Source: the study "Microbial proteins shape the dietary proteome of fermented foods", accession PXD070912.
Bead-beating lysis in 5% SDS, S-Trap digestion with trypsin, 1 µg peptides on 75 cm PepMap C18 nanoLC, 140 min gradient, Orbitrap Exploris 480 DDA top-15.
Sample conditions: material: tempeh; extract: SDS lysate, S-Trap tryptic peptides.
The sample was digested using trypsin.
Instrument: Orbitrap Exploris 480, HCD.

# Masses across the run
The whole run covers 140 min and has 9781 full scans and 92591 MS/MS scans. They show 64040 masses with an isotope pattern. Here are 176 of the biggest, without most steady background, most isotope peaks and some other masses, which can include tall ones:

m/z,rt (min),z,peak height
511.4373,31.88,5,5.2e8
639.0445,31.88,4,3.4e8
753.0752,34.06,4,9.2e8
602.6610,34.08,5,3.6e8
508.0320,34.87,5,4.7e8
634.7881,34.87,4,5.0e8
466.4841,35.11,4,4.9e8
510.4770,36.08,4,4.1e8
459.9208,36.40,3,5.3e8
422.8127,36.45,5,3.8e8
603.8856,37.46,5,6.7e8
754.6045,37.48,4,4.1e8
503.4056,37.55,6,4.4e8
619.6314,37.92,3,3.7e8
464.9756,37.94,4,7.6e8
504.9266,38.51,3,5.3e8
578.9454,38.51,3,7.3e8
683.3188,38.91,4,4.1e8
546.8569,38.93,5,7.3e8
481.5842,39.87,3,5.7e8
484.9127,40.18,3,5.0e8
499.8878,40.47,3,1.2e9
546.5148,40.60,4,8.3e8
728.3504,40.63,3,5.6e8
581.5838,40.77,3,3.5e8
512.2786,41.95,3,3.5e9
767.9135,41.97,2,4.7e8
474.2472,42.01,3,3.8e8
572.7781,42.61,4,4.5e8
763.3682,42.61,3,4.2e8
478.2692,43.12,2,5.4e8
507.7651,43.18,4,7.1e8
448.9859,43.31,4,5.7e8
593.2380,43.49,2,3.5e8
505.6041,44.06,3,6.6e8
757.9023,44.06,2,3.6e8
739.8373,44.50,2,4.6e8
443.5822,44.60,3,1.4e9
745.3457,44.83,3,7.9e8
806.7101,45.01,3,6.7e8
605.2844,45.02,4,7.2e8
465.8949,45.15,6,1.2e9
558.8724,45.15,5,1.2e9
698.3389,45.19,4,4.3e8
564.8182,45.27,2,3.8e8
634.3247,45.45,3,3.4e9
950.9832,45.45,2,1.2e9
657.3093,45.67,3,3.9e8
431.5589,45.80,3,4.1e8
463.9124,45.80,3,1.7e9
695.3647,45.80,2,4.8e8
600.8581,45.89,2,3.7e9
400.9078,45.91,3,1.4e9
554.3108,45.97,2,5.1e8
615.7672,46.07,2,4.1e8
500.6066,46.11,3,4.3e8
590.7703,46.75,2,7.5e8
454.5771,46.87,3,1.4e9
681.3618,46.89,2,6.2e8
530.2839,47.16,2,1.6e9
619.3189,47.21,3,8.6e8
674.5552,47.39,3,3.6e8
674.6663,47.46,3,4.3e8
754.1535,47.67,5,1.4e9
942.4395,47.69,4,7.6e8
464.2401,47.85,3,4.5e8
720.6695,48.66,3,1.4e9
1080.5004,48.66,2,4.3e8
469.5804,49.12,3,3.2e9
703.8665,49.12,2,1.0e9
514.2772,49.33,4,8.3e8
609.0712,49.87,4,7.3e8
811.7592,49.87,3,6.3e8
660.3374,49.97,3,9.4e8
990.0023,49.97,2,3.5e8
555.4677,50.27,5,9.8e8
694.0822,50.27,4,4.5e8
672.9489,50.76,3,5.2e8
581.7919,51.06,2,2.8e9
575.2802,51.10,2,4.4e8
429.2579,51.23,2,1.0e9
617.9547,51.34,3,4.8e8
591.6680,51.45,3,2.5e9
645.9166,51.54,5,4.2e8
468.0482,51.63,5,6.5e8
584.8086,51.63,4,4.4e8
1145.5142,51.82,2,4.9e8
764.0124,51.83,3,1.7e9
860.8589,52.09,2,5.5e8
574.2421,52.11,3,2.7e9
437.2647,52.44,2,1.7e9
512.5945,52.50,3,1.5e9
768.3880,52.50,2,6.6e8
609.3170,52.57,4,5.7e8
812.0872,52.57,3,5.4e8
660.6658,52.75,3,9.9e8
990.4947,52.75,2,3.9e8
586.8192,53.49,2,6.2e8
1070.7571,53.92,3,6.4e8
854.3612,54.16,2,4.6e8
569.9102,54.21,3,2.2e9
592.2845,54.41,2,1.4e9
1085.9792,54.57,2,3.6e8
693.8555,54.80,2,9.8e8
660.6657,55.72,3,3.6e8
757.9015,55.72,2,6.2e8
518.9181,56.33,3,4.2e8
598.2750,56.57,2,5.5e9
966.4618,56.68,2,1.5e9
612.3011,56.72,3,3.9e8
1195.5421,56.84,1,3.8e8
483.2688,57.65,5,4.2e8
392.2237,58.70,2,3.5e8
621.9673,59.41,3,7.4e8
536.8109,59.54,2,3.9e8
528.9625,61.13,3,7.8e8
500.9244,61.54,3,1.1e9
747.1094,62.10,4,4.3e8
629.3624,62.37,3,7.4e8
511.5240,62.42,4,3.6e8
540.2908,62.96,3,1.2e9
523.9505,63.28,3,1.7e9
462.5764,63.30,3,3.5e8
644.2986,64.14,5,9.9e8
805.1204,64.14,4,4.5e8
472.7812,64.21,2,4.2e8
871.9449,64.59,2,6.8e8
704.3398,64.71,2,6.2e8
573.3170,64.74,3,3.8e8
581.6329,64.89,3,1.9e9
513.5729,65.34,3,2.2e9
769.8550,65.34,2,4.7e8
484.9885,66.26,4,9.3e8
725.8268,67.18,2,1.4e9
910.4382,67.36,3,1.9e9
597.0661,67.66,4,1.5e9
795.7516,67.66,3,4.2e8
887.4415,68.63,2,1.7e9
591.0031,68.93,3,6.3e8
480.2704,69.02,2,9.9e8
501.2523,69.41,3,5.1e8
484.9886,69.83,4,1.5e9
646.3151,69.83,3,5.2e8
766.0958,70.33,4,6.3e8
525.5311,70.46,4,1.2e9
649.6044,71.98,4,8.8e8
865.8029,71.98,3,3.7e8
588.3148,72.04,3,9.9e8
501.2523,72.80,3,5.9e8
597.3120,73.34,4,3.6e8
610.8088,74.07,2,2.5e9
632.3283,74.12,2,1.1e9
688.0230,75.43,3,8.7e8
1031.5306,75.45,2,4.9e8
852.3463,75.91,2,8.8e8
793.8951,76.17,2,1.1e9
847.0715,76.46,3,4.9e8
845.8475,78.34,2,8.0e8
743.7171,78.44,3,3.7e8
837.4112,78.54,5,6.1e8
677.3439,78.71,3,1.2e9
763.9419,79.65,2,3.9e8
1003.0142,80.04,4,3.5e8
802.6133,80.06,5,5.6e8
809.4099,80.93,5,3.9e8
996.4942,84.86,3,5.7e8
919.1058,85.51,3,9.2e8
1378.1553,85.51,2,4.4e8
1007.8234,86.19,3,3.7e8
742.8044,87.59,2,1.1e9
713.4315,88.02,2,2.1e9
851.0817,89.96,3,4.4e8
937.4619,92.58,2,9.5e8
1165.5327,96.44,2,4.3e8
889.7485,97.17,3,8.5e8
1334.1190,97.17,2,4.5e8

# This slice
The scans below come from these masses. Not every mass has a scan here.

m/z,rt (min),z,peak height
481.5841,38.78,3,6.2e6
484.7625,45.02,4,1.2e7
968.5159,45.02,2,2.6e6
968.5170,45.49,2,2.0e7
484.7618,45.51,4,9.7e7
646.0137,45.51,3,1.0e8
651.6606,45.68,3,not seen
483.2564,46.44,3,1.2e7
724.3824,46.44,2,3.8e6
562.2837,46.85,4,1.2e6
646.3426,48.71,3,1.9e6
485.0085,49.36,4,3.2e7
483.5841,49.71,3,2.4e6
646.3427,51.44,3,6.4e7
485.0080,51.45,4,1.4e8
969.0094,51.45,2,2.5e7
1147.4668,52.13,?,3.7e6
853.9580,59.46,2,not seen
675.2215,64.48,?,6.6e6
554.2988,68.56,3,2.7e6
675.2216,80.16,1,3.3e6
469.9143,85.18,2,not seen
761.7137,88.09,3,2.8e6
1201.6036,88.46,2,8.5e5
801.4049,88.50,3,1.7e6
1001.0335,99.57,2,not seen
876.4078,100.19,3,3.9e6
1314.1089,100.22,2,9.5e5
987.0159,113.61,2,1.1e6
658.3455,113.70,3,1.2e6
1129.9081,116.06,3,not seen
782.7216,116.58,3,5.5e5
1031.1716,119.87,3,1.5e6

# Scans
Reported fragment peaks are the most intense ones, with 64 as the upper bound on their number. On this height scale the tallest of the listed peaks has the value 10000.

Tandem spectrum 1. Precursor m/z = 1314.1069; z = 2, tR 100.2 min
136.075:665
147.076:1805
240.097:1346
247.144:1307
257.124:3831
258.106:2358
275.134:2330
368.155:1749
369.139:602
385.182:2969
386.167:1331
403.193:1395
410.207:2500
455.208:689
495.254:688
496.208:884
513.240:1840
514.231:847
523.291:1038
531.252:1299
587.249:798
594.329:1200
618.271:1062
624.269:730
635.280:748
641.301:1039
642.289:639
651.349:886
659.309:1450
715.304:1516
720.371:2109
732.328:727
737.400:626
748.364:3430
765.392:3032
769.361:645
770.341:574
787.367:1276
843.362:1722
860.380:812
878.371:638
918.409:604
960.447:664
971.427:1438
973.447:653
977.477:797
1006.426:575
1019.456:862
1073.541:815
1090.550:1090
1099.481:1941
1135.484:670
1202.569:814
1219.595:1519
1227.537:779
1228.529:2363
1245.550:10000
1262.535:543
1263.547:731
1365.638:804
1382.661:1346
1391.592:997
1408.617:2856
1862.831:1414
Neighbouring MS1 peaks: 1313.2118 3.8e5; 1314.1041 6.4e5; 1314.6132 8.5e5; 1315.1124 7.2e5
ID: VFYLAGNPDIEYPETMQQQQQQ
Match confidence: 0.99
Assignments:
- y10+, 1245.550
- y2-H2O+, 257.124
- b7-NH3+, 748.364
- b7+, 765.392
- y3-H2O+, 385.182
- y11+, 1408.617
- b3+, 410.207
- y10-NH3+, 1228.529
- y2-NH3+, 258.106
- y2+, 275.134
- y4-H2O+, 513.240
- y1+, 147.076
- b11+, 1219.595
- internal-PETMQQ, 715.304
- y5+, 659.309
- y15+, 1862.831
- y3+, 403.193
- b12+, 1382.661
- y3-NH3+, 386.167
- b2+, 247.144
- y4+, 531.252
- y6+, 787.367
- b5+, 594.329
- b10+, 1090.550
- b4+, 523.291
- y11-NH3+, 1391.592
- b6+, 651.349
- y8+, 1019.456
- b11-NH3+, 1202.569
- b12-NH3+, 1365.638
- internal-PETMQ, 587.249
- b9+, 977.477
- y10-H2O+, 1227.537
- Y immonium, 136.075
- b9-NH3+, 960.447
- y5-NH3+, 642.289
- a7+, 737.400
- y7+, 918.409
- y6-NH3+, 770.341

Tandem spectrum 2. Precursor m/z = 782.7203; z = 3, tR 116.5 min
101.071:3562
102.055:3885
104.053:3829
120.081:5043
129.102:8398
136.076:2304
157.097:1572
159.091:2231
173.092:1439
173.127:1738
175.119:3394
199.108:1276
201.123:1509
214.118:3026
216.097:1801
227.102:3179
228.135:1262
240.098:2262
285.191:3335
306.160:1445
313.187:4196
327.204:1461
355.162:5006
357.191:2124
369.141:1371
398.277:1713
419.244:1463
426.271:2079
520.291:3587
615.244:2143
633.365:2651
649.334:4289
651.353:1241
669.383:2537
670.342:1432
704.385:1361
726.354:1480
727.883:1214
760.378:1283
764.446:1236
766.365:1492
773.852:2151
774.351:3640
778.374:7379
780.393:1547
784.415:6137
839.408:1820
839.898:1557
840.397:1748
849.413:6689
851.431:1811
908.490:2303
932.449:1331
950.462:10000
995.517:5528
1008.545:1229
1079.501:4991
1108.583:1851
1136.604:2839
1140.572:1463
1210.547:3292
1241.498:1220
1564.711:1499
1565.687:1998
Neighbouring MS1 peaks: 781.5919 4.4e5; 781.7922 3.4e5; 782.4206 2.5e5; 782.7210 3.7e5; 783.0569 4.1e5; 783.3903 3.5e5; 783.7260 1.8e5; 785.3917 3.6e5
ID: GVGVIGWLPEQMETAEETLMR
Match confidence: 0.99
Assignments:
- y8+, 950.462
- a2+, 129.102
- y6+, 778.374
- y7+, 849.413
- internal-PEQ, 355.162
- y9+, 1079.501
- y5+, 649.334
- b4+, 313.187
- E immonium, 102.055
- M immonium, 104.053
- y13-H2O++ isotope, 774.351
- y4+, 520.291
- Q immonium, 101.071
- y1+, 175.119
- a4+, 285.191
- y10+, 1210.547
- internal-PE, 227.102
- b3+, 214.118
- b11+, 1136.604
- W immonium, 159.091
- y13-H2O++, 773.852
- internal-PEQME, 615.244
- internal-IGW, 357.191
- b5+, 426.271
- a5+, 398.277
- b2+, 157.097
- y13+, 1564.711
- y3+, 419.244
- internal-GVIG, 327.204
- y2+, 306.160
- internal-TA, 173.092
- internal-PE-CO, 199.108
- b7-H2O+, 651.353
- b8-H2O+, 764.446
- b10+, 1008.545

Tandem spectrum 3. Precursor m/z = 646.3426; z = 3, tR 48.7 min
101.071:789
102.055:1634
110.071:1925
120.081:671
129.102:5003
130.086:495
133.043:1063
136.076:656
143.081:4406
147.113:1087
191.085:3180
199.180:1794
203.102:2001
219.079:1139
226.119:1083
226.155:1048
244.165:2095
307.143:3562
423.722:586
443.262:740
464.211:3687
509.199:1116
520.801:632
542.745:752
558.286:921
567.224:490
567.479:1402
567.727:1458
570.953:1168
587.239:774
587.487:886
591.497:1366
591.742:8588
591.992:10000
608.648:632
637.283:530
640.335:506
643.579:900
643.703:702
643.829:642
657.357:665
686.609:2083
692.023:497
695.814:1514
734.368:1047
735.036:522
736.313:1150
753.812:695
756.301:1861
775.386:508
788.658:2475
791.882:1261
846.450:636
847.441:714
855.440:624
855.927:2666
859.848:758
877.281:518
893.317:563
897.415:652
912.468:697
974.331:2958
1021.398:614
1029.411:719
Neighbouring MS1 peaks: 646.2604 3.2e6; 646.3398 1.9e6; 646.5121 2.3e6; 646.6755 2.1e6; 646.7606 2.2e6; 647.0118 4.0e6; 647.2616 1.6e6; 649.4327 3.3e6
ID: LLKN(+0.98)QRESYFVDAQPK
Match confidence: 0.90
Assignments:
- y1-H2O+, 129.102
- y14++, 855.927
- y2+, 244.165
- a2+, 199.180
- E immonium, 102.055
- y13++, 791.882
- y14+++, 570.953
- y1+, 147.113
- y2-H2O+, 226.155
- y12++, 734.368
- y5+, 558.286
- Q immonium, 101.071
- y4+, 443.262
- b14++, 847.441
- y15++, 912.468
- F immonium, 120.081
- y6+, 657.357
- Y immonium, 136.076
- y15+++, 608.648
- precursor-H2O+++, 640.335
- y1-NH3+, 130.086

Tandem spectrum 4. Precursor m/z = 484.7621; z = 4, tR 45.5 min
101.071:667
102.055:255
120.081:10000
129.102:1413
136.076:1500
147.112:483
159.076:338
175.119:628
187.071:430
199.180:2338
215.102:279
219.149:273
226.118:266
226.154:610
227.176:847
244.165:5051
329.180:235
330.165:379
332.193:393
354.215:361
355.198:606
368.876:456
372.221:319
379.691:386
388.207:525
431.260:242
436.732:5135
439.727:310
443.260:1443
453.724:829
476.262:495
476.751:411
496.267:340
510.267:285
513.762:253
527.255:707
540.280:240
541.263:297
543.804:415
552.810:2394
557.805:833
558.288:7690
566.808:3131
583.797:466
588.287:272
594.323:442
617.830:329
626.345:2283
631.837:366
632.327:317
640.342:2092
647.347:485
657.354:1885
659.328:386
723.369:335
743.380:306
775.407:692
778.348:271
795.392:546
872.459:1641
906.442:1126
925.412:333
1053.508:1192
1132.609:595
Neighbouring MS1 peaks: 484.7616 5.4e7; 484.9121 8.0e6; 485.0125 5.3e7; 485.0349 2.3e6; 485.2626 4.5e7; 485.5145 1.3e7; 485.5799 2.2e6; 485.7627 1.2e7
Compared with scan 3, the neutral mass is about 0.99 Da lighter. Recurring here: scan 3's y1+, y2+, y4+, y5+ and y6+.
ID: LLKNQRESYFVDAQPK
Match confidence: 0.99
Assignments:
- F immonium, 120.081
- y5+, 558.288
- y2+, 244.165
- b9++, 566.808
- a2+, 199.180
- b10++, 640.342
- y6+, 657.354
- Y immonium, 136.076
- y4+, 443.260
- y1-H2O+, 129.102
- b2+, 227.176
- b9-H2O++, 557.805
- Q immonium, 101.071
- b4-H2O++, 226.154
- y3-NH3+, 355.198
- b9+, 1132.609
- y1+, 147.112
- internal-DA, 187.071
- y3-H2O+, 354.215
- internal-DA-CO, 159.076
- y3+, 372.221
- y5-NH3+, 541.263
- internal-VD, 215.102
- internal-QP, 226.118
- E immonium, 102.055
- y5-H2O+, 540.280
- y6++, 329.180
Likely also present: HHLAEAAEYVGQK [z=3] - y3+ 332.193, b3+ 388.207, y4+ 431.260, b5+ 588.287, y5+ 594.323, b6+ 659.328, y6+ 723.369

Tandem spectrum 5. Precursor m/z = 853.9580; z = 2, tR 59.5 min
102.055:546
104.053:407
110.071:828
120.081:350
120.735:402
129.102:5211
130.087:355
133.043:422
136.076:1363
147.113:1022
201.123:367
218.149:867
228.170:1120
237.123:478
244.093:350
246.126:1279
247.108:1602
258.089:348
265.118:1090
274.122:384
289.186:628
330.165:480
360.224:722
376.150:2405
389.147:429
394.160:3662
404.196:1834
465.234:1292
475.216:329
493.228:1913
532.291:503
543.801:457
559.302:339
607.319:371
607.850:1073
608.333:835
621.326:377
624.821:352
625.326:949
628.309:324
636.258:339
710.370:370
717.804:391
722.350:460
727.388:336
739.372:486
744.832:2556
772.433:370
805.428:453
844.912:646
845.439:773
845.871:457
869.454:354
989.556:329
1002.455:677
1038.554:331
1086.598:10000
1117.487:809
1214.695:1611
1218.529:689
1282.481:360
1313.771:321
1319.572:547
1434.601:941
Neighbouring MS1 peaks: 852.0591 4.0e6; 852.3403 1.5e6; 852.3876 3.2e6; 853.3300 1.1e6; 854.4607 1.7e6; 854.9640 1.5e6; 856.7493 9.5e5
ID: YTEVKPALTNMVAAAK
Match confidence: 0.99
Assignments:
- y11+, 1086.598
- y1-H2O+, 129.102
- b3+, 394.160
- b3-H2O+, 376.150
- b4+, 493.228
- y12+, 1214.695
- b2-H2O+, 247.108
- Y immonium, 136.076
- a4+, 465.234
- internal-VK, 228.170
- b2+, 265.118
- y12++, 607.850
- y1+, 147.113
- y2+, 218.149
- precursor-NH3++, 845.439
- y4+, 360.224
- y3+, 289.186
- E immonium, 102.055
- internal-TEV, 330.165
- a2+, 237.123
- y11++, 543.801
- y8+, 805.428
- M immonium, 104.053
- b5+, 621.326
- y15++, 772.433
- y2-NH3+, 201.123
- y1-NH3+, 130.087
- b11++, 624.821
- b10++, 559.302
- b4-H2O+, 475.216
- y10+, 989.556
- internal-PALTNM, 628.309
- y13+, 1313.771
Likely also present: C(+57.02)LDTTDFC(+57.02)YKPC(+57.02)K [z=2] - b2+ 274.122, b3+ 389.147, y3+ 404.196, y4+ 532.291, y7+ 1002.455, y8+ 1117.487, y9+ 1218.529, y10+ 1319.572, y11+ 1434.601

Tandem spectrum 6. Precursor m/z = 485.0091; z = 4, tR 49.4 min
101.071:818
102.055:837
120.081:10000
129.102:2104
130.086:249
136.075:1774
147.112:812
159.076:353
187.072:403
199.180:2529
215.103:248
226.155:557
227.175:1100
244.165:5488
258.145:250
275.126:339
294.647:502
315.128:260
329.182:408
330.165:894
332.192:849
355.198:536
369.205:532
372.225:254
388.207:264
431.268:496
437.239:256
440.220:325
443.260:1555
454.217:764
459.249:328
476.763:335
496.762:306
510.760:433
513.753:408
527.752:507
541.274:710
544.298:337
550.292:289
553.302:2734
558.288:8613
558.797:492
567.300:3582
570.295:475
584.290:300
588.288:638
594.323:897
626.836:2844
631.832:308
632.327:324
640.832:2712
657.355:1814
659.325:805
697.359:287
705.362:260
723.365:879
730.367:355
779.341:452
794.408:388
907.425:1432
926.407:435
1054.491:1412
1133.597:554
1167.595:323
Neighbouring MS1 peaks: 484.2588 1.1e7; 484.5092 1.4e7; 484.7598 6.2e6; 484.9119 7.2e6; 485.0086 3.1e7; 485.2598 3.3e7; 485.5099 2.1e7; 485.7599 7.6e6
The same neutral mass as scan 3, in a different charge state. The peaks in common include that scan's y1+, y2+, y4+, y5+ and y6+.
ID: LLKN(+0.98)QRESYFVDAQPK
Match confidence: 0.70
Also possible: LLKNQ(+0.98)RESYFVDAQPK (confidence 0.20)
Assignments, assuming the first:
- F immonium, 120.081
- y5+, 558.288
- y2+, 244.165
- b9++, 567.300
- b10++, 640.832
- a2+, 199.180
- y1-H2O+, 129.102
- y6+, 657.355
- Y immonium, 136.075
- y4+, 443.260
- b2+, 227.175
- E immonium, 102.055
- Q immonium, 101.071
- y1+, 147.112
- y2-H2O+, 226.155
- b9+, 1133.597
- y3-NH3+, 355.198
- y6++, 329.182
- internal-DA, 187.072
- internal-DA-CO, 159.076
- b8-H2O++, 476.763
- b10-NH3++, 632.327
- b10-H2O++, 631.832
- internal-DAQ, 315.128
- y3+, 372.225
- y1-NH3+, 130.086
- internal-VD, 215.103

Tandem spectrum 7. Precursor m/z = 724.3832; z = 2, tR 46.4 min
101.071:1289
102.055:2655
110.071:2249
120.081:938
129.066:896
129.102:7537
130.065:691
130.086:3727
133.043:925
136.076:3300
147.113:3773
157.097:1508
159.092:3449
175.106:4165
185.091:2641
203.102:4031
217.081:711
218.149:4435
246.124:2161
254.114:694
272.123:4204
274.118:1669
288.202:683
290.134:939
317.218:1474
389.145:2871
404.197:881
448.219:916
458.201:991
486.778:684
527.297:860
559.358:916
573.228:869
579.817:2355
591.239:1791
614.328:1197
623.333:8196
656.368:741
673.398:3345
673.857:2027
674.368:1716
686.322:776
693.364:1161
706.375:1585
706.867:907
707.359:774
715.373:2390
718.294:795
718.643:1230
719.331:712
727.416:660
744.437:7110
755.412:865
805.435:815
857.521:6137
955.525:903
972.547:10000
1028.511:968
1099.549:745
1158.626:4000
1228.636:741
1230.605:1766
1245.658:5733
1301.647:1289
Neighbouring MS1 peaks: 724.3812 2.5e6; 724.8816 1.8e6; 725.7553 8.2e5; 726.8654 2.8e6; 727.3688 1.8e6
ID: TTSWDLANNKVAK
Match confidence: 0.99
Assignments:
- y9+, 972.547
- y11++, 623.333
- y1-H2O+, 129.102
- y7+, 744.437
- y8+, 857.521
- y11+, 1245.658
- y2+, 218.149
- b3-H2O+, 272.123
- a2+, 175.106
- b2+, 203.102
- y10+, 1158.626
- y1+, 147.113
- y1-NH3+, 130.086
- W immonium, 159.092
- y6+, 673.398
- internal-SWD, 389.145
- b2-H2O+, 185.091
- precursor-H2O++, 715.373
- y10++, 579.817
- internal-SW-CO, 246.124
- y12++, 673.857
- b5+, 591.239
- b11+, 1230.605
- internal-SW, 274.118
- y3+, 317.218
- b12+, 1301.647
- y11-H2O++, 614.328
- b4-H2O+, 458.201
- b3+, 290.134
- y5+, 559.358
- y9-NH3+, 955.525
- b5-H2O+, 573.228
- y6-NH3+, 656.368
- y11-NH3+, 1228.636
- y9++, 486.778
- y7-NH3+, 727.416

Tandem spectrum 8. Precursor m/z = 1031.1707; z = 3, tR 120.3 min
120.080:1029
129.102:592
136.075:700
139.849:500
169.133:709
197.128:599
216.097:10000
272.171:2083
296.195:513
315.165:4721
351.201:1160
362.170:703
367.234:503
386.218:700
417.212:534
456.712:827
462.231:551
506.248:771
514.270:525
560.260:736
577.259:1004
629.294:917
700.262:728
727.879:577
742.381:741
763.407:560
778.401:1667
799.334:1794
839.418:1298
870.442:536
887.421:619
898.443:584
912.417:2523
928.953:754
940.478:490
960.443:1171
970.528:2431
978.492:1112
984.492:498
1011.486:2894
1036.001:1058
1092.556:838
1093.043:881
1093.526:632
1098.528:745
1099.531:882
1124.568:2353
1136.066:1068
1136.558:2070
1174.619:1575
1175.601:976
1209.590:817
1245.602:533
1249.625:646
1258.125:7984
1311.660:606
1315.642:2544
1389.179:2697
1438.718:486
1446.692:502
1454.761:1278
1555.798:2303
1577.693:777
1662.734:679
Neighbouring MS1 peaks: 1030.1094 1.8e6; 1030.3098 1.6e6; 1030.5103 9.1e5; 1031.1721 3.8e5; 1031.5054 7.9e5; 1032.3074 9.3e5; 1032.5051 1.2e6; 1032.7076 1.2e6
ID: TNVFDPFSLDVWDPFHGFPGTTALSAPR
Match confidence: 0.99
Assignments:
- b2+, 216.097
- y23++, 1258.125
- b3+, 315.165
- y25++, 1389.179
- y24++, 1315.642
- y10+, 970.528
- y15+, 1555.798
- y2+, 272.171
- y21++ isotope, 1136.558
- y15++, 778.401
- y12+, 1174.619
- y18++, 978.492
- y21++, 1136.066
- y19++, 1036.001
- F immonium, 120.080
- b5+, 577.259
- y20++, 1092.556
- y22++, 1209.590
- y17++, 928.953
- internal-VFD, 362.170
- y23-NH3++, 1249.625
- y13+, 1311.660
- b4+, 462.231
- y26++, 1438.718

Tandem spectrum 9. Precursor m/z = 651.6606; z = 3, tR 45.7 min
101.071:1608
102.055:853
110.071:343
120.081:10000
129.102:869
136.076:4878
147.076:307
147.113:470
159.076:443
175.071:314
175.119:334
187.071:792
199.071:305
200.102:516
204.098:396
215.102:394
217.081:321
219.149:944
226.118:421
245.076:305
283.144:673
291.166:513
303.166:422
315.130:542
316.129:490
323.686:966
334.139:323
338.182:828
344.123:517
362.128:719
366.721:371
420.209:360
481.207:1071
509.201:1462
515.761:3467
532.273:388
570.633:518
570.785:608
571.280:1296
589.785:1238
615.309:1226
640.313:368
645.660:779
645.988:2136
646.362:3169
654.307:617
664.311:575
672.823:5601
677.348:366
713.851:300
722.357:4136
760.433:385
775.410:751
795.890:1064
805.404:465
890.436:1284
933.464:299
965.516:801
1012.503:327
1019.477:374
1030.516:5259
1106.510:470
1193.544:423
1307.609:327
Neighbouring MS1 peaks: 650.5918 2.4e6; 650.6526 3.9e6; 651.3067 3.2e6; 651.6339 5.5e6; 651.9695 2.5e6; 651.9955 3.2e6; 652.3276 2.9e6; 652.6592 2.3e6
ID: SSSRKTISSEDEPFNLR
Match confidence: 0.99
Assignments:
- F immonium, 120.081
- y5+, 646.362
- precursor-NH3+++, 645.988
- y7+, 890.436
- b11++, 589.785
- y5++, 323.686
- E immonium, 102.055
- precursor-H2O+++, 645.660
- y6+, 775.410
- b12++, 654.307
- y9+, 1106.510
- y10+, 1193.544
- b10++, 532.273
- b7+, 760.433
- y8+, 1019.477
- y1+, 175.119
- b12+, 1307.609
- b2+, 175.071
- a2+, 147.076
- y16++, 933.464

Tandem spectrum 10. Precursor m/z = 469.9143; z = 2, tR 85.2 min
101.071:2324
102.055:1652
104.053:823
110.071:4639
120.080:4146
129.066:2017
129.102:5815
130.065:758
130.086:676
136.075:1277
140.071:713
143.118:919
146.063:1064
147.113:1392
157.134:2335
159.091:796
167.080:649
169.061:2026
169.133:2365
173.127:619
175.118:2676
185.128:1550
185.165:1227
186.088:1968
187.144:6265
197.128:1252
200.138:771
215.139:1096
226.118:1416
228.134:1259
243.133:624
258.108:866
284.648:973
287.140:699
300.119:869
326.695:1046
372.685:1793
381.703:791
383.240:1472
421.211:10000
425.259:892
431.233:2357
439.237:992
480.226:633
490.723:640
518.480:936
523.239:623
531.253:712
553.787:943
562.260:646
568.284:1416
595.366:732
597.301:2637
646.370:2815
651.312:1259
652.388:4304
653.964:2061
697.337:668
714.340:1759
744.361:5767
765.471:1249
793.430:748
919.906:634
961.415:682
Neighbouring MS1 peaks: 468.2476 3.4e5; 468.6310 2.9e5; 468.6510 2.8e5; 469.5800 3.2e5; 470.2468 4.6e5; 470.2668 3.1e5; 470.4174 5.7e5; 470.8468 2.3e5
ID: not identified

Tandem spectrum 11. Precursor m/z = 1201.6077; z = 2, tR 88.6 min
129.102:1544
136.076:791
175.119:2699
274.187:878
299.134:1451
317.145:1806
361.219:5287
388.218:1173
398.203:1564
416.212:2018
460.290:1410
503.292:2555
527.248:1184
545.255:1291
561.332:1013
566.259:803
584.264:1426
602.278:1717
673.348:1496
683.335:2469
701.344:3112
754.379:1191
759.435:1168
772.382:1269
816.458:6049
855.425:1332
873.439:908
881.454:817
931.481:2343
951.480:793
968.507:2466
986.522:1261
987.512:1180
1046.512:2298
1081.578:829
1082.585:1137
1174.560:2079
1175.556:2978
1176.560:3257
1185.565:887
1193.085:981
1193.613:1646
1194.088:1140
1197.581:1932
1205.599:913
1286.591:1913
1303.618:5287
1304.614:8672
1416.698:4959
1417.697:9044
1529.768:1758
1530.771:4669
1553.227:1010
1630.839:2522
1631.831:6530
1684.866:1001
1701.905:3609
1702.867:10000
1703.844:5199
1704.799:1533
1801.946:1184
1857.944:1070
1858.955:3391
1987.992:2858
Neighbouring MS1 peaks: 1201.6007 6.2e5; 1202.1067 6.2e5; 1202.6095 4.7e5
ID: GTSAVEGVATLIQEDDGPTTVSVR
Match confidence: 0.99
Assignments:
- y8+, 816.458
- y3+, 361.219
- y12+, 1303.618
- y13+, 1416.698
- y11+ isotope, 1176.560
- b8+, 701.344
- y11+, 1175.556
- y1+, 175.119
- y15+, 1630.839
- b8-H2O+, 683.335
- b11-H2O+, 968.507
- y9+, 931.481
- y10+, 1046.512
- b5+, 416.212
- y12-NH3+, 1286.591
- b4+, 317.145
- y14+, 1529.768
- b7+, 602.278
- b5-H2O+, 398.203
- a8+, 673.348
- b4-H2O+, 299.134
- b7-H2O+, 584.264
- y4+, 460.290
- b10-H2O+, 855.425
- b6+, 545.255
- b9+, 772.382
- b11+, 986.522
- b9-H2O+, 754.379
- b6-H2O+, 527.248
- a5+, 388.218
- y7+, 759.435
- y18+, 1857.944
- y5+, 561.332
- precursor-NH3++, 1193.085
- b10+, 873.439
- y2+, 274.187
- b12-H2O+, 1081.578

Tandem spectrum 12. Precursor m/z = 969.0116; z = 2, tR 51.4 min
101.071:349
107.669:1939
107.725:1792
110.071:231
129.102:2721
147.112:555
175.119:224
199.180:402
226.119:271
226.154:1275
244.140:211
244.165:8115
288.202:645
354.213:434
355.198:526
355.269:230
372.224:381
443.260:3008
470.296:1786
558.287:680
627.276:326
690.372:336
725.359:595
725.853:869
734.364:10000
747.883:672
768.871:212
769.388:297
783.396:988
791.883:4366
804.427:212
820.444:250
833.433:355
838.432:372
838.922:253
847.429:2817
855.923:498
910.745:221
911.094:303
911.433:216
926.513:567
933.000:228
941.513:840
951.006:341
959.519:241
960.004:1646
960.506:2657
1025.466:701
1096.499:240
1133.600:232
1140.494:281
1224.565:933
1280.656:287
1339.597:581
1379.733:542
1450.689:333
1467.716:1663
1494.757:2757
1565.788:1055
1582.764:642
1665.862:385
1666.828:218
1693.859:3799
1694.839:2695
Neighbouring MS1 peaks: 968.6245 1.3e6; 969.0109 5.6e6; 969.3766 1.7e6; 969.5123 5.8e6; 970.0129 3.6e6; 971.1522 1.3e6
Same neutral mass as scan 3, in a different charge state, but 3 min later. The peaks in common include scan 3's b14++, y1+, y2+, y4+, y5+, y12++, y13++ and y14++.
ID: LLKN(+0.98)QRESYFVDAQPK
Match confidence: 0.99
Assignments:
- y12++, 734.364
- y2+, 244.165
- y13++, 791.883
- b14+, 1693.859
- y4+, 443.260
- b14++, 847.429
- b12+, 1494.757
- y1-H2O+, 129.102
- precursor-NH3++, 960.506
- b4+, 470.296
- y12+, 1467.716
- precursor-H2O++, 960.004
- y2-H2O+, 226.154
- b13+, 1565.788
- b13++, 783.396
- y12-NH3++, 725.853
- y5+, 558.287
- b12++, 747.883
- y13+, 1582.764
- y12-H2O++, 725.359
- y1+, 147.112
- b11+, 1379.733
- y3-NH3+, 355.198
- y14++, 855.923
- y3-H2O+, 354.213
- a2+, 199.180
- a14+, 1665.862
- y3+, 372.224
- b14-H2O++, 838.432
- Q immonium, 101.071
- b11++, 690.372
- y12-NH3+, 1450.689
- b10+, 1280.656
- internal-QP, 226.119
- b14-NH3++, 838.922
- b9+, 1133.600
- b3+, 355.269
- y7+, 804.427

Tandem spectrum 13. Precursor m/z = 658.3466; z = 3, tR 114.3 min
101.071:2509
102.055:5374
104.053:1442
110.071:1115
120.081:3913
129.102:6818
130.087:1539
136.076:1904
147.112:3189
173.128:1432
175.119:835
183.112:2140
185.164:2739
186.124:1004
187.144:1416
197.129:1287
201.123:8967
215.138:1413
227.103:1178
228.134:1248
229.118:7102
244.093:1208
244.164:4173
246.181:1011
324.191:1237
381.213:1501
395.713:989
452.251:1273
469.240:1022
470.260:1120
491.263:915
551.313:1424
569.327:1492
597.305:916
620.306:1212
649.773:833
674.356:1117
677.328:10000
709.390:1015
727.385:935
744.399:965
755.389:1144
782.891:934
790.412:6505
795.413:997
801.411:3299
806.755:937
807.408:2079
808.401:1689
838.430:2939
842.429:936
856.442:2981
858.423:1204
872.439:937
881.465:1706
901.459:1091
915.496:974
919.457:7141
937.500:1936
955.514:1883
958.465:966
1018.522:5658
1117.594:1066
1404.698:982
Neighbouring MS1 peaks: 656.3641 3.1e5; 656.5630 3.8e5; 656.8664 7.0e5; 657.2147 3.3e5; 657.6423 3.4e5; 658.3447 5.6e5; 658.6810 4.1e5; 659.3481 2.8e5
ID: EVLGAVGETVVEIGENMVK
Match confidence: 0.99
Assignments:
- y6+, 677.328
- a2+, 201.123
- y8+, 919.457
- b2+, 229.118
- y1-H2O+, 129.102
- y7+, 790.412
- y9+, 1018.522
- a1+, 102.055
- y1+, 147.112
- b9+, 856.442
- b9-H2O+, 838.430
- y16-H2O++, 807.408
- b10-H2O+, 937.500
- b10+, 955.514
- y1-NH3+, 130.087
- b4-H2O+, 381.213
- b6+, 569.327
- M immonium, 104.053
- b6-H2O+, 551.313
- b5-H2O+, 452.251
- internal-GAV, 228.134
- b3-H2O+, 324.191
- y5+, 620.306
- internal-EN, 244.093
- b8+, 755.389
- b5+, 470.260
- y10+, 1117.594
- y2+, 246.181
- y7++, 395.713
- y13+, 1404.698
- y4+, 491.263

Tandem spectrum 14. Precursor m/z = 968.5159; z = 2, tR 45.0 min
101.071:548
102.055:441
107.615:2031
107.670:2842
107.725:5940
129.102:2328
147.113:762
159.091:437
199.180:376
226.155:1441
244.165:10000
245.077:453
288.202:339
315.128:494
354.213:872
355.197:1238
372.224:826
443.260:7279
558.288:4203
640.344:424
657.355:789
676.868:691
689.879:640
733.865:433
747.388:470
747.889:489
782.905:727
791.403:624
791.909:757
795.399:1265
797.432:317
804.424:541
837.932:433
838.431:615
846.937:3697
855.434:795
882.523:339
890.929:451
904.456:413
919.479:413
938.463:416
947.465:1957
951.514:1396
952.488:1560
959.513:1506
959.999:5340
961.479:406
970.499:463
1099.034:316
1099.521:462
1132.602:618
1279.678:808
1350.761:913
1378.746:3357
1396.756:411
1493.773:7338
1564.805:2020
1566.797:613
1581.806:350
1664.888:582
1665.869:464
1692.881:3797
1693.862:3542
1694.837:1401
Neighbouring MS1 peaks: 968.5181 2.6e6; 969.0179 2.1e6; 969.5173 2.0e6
Same neutral mass as scan 4, in a different charge state and at about the same time. Shared peaks include scan 4's b9+, b10++, y1+, y2+, y3+, y4+, y5+ and y6+.
ID: LLKNQRESYFVDAQPK
Match confidence: 0.99
Assignments:
- y2+, 244.165
- b12+, 1493.773
- y4+, 443.260
- precursor-NH3++, 959.999
- y5+, 558.288
- b14+, 1692.881
- b14++, 846.937
- b11+, 1378.746
- y1-H2O+, 129.102
- b13+, 1564.805
- precursor-H2O++, 959.513
- y2-H2O+, 226.155
- y3-NH3+, 355.197
- y3-H2O+, 354.213
- y3+, 372.224
- b10+, 1279.678
- y14++, 855.434
- y6+, 657.355
- y1+, 147.113
- b13++, 782.905
- b11++, 689.879
- b9+, 1132.602
- b14-NH3++, 838.431
- Q immonium, 101.071
- y7+, 804.424
- internal-DAQ, 315.128
- b12++ isotope, 747.889
- b12++, 747.388
- E immonium, 102.055
- b14-H2O++, 837.932
- b10++, 640.344
- a2+, 199.180
- b7+, 882.523

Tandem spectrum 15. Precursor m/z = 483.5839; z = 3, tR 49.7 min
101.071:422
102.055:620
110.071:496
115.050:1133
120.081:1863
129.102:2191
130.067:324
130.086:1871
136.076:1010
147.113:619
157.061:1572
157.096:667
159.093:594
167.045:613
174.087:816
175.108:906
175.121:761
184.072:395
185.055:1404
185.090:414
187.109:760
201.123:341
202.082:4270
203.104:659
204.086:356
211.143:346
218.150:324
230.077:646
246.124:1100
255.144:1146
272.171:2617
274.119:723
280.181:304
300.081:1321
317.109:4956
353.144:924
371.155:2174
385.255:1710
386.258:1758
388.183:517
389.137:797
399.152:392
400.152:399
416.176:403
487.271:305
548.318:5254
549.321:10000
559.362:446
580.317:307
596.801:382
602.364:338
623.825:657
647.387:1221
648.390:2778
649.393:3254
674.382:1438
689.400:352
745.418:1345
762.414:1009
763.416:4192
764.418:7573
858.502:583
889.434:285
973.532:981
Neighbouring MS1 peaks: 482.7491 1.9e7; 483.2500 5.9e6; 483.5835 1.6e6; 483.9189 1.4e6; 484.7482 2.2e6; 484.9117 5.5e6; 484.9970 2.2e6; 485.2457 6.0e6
Relative to scan 7, this peptide measures about 0.98 Da heavier. Shared peaks include that scan's b2+, y1+, y2+ and y5+. Shifted by that mass, divided by the ion's charge: scan 7's y6+ to 674.382, y7+ to 745.418, y8+ to 858.502, y9+ to 973.532, y9++ to 487.271.
ID: TTSWDLAN(+0.98)NKVAK
Match confidence: 0.90
Assignments:
- y1-H2O+, 129.102
- y1-NH3+, 130.086
- y6+, 674.382
- y7+, 745.418
- y9+, 973.532
- a2+, 175.108
- b2+, 203.104
- y11++, 623.825
- y1+, 147.113
- W immonium, 159.093
- y8+, 858.502
- y5+, 559.362
- b2-H2O+, 185.090
- y2-NH3+, 201.123
- y2+, 218.150
- y10++, 580.317
- y9++, 487.271
- y5++, 280.181

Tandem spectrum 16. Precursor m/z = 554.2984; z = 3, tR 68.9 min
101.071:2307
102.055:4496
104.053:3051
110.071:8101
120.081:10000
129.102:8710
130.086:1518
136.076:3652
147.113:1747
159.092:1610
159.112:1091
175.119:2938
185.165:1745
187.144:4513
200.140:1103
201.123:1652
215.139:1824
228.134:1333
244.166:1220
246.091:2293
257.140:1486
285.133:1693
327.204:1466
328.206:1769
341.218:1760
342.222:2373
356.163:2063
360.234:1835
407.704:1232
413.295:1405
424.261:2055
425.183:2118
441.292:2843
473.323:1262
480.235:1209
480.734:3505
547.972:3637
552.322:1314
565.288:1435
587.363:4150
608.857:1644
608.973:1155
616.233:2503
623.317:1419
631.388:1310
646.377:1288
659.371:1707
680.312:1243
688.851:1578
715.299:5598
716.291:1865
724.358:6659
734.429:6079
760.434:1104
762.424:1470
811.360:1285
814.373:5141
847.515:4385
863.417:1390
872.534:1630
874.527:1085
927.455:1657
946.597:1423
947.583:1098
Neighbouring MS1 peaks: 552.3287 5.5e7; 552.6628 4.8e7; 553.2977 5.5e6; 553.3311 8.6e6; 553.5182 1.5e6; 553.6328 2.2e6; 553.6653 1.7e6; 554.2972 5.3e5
ID: HFDSEVVLFNIKGR
Match confidence: 0.99
Assignments:
- F immonium, 120.081
- H immonium, 110.071
- y6+, 734.429
- b6+, 715.299
- b7+, 814.373
- E immonium, 102.055
- y7+, 847.515
- y5+, 587.363
- y1+, 175.119
- b5+, 616.233
- y3-H2O+, 342.222
- y7++, 424.261
- y3+, 360.234
- b2+, 285.133
- b8+, 927.455
- a2+, 257.140
- y13++, 762.424
- y8+, 946.597
- y4+, 473.323

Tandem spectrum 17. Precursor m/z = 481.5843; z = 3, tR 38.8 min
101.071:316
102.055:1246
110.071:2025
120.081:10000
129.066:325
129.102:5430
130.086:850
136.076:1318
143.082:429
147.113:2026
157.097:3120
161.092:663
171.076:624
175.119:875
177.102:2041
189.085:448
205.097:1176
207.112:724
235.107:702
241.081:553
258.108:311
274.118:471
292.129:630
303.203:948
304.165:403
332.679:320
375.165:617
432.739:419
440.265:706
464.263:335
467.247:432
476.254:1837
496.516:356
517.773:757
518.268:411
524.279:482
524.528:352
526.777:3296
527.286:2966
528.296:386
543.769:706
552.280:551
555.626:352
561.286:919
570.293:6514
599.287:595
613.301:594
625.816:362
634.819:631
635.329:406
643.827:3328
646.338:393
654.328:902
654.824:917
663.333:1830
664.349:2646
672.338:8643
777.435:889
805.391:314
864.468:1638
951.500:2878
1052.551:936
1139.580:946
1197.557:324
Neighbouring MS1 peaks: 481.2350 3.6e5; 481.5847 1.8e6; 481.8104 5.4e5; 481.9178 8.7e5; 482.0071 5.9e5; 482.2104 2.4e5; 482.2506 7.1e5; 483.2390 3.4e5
ID: VGFSTSSLHSHGVK
Match confidence: 0.99
Assignments:
- F immonium, 120.081
- y13++, 672.338
- y11++, 570.293
- a2+, 129.102
- y12++, 643.827
- y10++, 526.777
- b2+, 157.097
- y9+, 951.500
- y6+, 664.349
- internal-GF-CO, 177.102
- y1+, 147.113
- H immonium, 110.071
- y9++, 476.254
- y13-H2O++, 663.333
- y8+, 864.468
- internal-GF, 205.097
- y3+, 303.203
- y11+, 1139.580
- y10+, 1052.551
- y11-H2O++, 561.286
- y7+, 777.435
- y1-NH3+, 130.086
- y10-H2O++, 517.773
- internal-FS-CO, 207.112
- y4+, 440.265
- internal-FS, 235.107
- internal-ST-CO, 161.092
- y12-H2O++, 634.819
- internal-GFS, 292.129
- internal-ST-H2O, 171.076
- b12++, 599.287
- internal-GFS-H2O, 274.118
- internal-ST, 189.085
- y9-H2O++, 467.247
- y8++, 432.739
- y10-NH3++, 518.268
- b3+, 304.165
- y6-H2O+, 646.338
- b12+, 1197.557
- y6++, 332.679

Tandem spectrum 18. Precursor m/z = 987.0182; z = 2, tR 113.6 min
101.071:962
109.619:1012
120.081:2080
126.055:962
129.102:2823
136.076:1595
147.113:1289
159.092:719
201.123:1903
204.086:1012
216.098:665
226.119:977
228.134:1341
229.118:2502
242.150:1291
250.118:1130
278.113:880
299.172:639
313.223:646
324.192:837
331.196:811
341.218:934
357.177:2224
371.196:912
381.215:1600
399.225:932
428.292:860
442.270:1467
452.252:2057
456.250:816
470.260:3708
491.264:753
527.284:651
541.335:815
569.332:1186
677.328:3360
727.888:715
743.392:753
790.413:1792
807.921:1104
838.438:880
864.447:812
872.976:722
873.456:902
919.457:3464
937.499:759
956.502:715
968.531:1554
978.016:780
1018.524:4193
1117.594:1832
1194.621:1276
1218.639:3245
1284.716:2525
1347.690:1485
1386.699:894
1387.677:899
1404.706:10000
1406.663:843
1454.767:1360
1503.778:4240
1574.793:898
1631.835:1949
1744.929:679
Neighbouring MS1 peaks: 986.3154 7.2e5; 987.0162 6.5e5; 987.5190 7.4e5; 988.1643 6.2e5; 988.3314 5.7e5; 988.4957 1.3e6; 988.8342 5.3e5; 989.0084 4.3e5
Same neutral mass as scan 13, at another charge. The peaks in common include that scan's y1+, y4+, y6+, y7+, y8+, y9+, y10+ and y13+.
ID: EVLGAVGETVVEIGENMVK
Match confidence: 0.99
Assignments:
- y13+, 1404.706
- y14+, 1503.778
- y9+, 1018.524
- b5+, 470.260
- y8+, 919.457
- y6+, 677.328
- y11+, 1218.639
- y1-H2O+, 129.102
- b2+, 229.118
- internal-AVGE, 357.177
- b5-H2O+, 452.252
- y16+, 1631.835
- a2+, 201.123
- y10+, 1117.594
- y7+, 790.413
- b4-H2O+, 381.215
- y12+, 1347.690
- a5+, 442.270
- internal-GAV, 228.134
- internal-LGA, 242.150
- y1+, 147.113
- b6+, 569.332
- internal-VLGA, 341.218
- b4+, 399.225
- y13-NH3+, 1387.677
- y15+, 1574.793
- y13-H2O+, 1386.699
- b9-H2O+, 838.438
- b3-H2O+, 324.192
- a6+, 541.335
- y17-NH3++, 864.447
- precursor-H2O++, 978.016
- b10-H2O+, 937.499
- y4+, 491.264
- y14-H2O++, 743.392
- y17+, 1744.929

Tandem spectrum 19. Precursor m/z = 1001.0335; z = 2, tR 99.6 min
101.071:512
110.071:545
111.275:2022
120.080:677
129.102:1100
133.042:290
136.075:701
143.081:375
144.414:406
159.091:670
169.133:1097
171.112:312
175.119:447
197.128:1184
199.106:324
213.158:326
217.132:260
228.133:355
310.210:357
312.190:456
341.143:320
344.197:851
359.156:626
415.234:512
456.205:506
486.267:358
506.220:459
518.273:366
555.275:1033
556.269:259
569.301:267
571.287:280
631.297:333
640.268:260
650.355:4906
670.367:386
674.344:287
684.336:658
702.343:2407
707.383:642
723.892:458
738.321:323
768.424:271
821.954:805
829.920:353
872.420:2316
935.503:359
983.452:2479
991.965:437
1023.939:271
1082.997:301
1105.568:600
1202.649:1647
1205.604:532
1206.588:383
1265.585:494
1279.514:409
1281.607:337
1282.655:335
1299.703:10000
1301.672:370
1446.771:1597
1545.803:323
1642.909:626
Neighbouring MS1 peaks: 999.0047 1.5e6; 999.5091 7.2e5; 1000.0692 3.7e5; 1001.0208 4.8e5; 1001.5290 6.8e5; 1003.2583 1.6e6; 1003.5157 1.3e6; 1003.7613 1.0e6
ID: AATDPVFPPGIIDAYGIQR
Match confidence: 0.90
Assignments:
- y12+, 1299.703
- y12++, 650.355
- b7+, 702.343
- y11+, 1202.649
- y13+, 1446.771
- internal-PV, 197.128
- internal-PV-CO, 169.133
- b6+, 555.275
- internal-PVF, 344.197
- y15++, 821.954
- Y immonium, 136.075
- F immonium, 120.080
- b7-H2O+, 684.336
- y6+, 707.383
- b4+, 359.156
- y15+, 1642.909
- Q immonium, 101.071
- b5+, 456.205
- y13++, 723.892
- y1+, 175.119
- b2+, 143.081
- y8+, 935.503
- b4-H2O+, 341.143
- internal-GI, 171.112

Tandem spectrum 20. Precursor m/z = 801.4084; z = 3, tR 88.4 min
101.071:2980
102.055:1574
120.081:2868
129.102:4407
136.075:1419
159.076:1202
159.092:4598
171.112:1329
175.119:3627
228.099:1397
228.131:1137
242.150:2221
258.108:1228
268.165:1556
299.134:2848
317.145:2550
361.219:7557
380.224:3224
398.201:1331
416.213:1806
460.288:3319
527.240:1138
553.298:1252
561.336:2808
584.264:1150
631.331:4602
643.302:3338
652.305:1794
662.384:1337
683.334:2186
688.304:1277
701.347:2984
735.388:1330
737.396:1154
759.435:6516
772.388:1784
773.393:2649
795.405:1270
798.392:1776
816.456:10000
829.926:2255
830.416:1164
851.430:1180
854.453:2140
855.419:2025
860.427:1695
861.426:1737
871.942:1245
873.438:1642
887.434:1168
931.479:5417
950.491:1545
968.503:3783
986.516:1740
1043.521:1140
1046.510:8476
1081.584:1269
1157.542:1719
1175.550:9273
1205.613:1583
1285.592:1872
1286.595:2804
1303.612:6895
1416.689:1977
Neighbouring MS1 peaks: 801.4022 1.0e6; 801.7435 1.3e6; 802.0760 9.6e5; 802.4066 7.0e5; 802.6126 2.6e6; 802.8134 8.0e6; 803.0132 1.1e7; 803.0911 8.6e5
The same neutral mass as scan 11, in a different charge state and at about the same time. The peaks in common include scan 11's y5+, y7+, y8+, y9+, y10+, y11+, y12+ and y13+.
ID: GTSAVEGVATLIQEDDGPTTVSVR
Match confidence: 0.99
Assignments:
- y8+, 816.456
- y11+, 1175.550
- y10+, 1046.510
- y3+, 361.219
- y12+, 1303.612
- y7+, 759.435
- y9+, 931.479
- b11-H2O+, 968.503
- y1+, 175.119
- y12-H2O++, 643.302
- y4+, 460.288
- y7++, 380.224
- b8+, 701.347
- Q immonium, 101.071
- b4-H2O+, 299.134
- y5+, 561.336
- y12-NH3+, 1286.595
- b4+, 317.145
- internal-IQ, 242.150
- b8-H2O+, 683.334
- b10-H2O+, 855.419
- y13+, 1416.689
- y12-H2O+, 1285.592
- b5+, 416.213
- y12++, 652.305
- b9+, 772.388
- b11+, 986.516
- y11-H2O+, 1157.542
- b10+, 873.438
- E immonium, 102.055
- b3-H2O+, 228.099
- y6+, 662.384
- b5-H2O+, 398.201
- internal-AV, 171.112
- precursor-H2O+++, 795.405
- b12-H2O+, 1081.584
- internal-QE, 258.108
- b2+, 159.076
- y16++, 851.430
- b7-H2O+, 584.264
- b6-H2O+, 527.240

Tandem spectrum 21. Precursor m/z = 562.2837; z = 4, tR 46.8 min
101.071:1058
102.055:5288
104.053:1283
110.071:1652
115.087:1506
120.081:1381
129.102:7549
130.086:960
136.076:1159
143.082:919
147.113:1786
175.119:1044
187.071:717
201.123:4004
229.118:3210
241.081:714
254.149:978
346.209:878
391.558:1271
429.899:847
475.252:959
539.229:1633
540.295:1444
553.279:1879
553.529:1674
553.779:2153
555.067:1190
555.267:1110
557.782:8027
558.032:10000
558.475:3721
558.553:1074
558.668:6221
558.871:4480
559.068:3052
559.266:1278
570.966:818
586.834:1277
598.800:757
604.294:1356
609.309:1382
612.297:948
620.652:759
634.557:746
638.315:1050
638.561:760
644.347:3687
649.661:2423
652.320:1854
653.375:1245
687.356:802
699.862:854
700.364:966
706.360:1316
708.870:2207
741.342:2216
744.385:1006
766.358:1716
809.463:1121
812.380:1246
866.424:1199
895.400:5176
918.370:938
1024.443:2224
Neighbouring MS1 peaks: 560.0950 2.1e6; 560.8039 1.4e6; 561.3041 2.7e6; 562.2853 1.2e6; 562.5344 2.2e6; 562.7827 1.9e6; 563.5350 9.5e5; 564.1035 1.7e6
ID: EGISKDEAEDAKKQLEEAGAK
Match confidence: 0.99
Assignments:
- precursor-NH3++++, 558.032
- precursor-H2O++++, 557.782
- y1-H2O+, 129.102
- a1+, 102.055
- y2-NH3+, 201.123
- y12++, 644.347
- y18+++, 649.661
- b7-H2O+, 741.342
- y13++, 708.870
- y1+, 147.113
- y6+, 604.294
- y20+++, 706.360
- y11++, 586.834
- y11+++, 391.558
- b8-H2O+, 812.380
- y16++, 866.424
- Q immonium, 101.071
- y14++, 744.385
- y13-H2O++ isotope, 700.364
- y1-NH3+, 130.086
- y5+, 475.252
- b6-H2O+, 612.297
- y4+, 346.209
- y13-H2O++, 699.862
- y12+++, 429.899
- y19+++, 687.356
- y17+++, 620.652
- b2+, 187.071

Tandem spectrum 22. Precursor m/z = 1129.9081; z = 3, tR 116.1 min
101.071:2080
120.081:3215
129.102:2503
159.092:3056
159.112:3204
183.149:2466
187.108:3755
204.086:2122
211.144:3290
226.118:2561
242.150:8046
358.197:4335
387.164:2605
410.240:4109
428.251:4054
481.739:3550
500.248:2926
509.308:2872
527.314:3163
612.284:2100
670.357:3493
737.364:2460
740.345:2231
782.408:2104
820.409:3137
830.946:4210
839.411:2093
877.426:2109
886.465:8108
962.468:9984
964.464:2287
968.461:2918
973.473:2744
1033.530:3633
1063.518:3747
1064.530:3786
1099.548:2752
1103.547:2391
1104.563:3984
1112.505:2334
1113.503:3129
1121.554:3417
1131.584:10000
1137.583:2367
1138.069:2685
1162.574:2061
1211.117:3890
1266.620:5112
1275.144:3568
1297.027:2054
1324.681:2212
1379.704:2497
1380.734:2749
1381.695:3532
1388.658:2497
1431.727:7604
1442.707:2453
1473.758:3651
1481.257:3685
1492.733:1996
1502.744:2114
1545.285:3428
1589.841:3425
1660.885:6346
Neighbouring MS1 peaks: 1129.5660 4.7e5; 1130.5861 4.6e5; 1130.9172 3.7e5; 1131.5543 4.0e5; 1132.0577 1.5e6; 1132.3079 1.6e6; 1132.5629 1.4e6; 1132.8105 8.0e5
ID: EAWLIDSIEKQEPQPLEAYDLVSDLSVDGK
Match confidence: 0.60
Also possible: another sequence or form (confidence 0.40)
Assignments:
- y2-NH3+, 187.108
- y13+, 1381.695
- y8+, 820.409
- W immonium, 159.092
- b4+, 500.248
- y18++, 973.473
- b3+, 387.164
- y1-H2O+, 129.102
- b12+, 1442.707
- y18-H2O++, 964.464
- Q immonium, 101.071
- y14-H2O+, 1492.733

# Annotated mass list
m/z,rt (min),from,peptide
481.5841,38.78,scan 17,VGFSTSSLHSHGVK
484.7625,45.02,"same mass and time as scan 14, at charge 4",LLKNQRESYFVDAQPK
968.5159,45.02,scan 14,LLKNQRESYFVDAQPK
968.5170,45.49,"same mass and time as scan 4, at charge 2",LLKNQRESYFVDAQPK
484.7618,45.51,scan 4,LLKNQRESYFVDAQPK
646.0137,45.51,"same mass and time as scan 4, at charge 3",LLKNQRESYFVDAQPK
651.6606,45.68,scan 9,SSSRKTISSEDEPFNLR
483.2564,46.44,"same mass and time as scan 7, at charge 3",TTSWDLANNKVAK
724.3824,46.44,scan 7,TTSWDLANNKVAK
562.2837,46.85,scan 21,EGISKDEAEDAKKQLEEAGAK
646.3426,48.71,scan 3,LLKN(+0.98)QRESYFVDAQPK
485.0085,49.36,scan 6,LLKN(+0.98)QRESYFVDAQPK (site uncertain)
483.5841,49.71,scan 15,TTSWDLAN(+0.98)NKVAK
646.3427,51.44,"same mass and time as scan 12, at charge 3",LLKN(+0.98)QRESYFVDAQPK
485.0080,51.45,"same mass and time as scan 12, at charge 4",LLKN(+0.98)QRESYFVDAQPK
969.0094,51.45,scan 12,LLKN(+0.98)QRESYFVDAQPK
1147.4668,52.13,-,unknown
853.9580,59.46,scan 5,YTEVKPALTNMVAAAK
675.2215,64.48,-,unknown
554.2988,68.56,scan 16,HFDSEVVLFNIKGR
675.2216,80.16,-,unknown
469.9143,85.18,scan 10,unknown
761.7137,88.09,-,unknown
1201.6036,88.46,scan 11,GTSAVEGVATLIQEDDGPTTVSVR
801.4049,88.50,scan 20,GTSAVEGVATLIQEDDGPTTVSVR
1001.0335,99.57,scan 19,AATDPVFPPGIIDAYGIQR
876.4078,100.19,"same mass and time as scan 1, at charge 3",VFYLAGNPDIEYPETMQQQQQQ
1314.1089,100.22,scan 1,VFYLAGNPDIEYPETMQQQQQQ
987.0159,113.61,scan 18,EVLGAVGETVVEIGENMVK
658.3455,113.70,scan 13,EVLGAVGETVVEIGENMVK
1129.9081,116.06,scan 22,EAWLIDSIEKQEPQPLEAYDLVSDLSVDGK (uncertain)
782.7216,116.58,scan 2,GVGVIGWLPEQMETAEETLMR
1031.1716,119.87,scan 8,TNVFDPFSLDVWDPFHGFPGTTALSAPR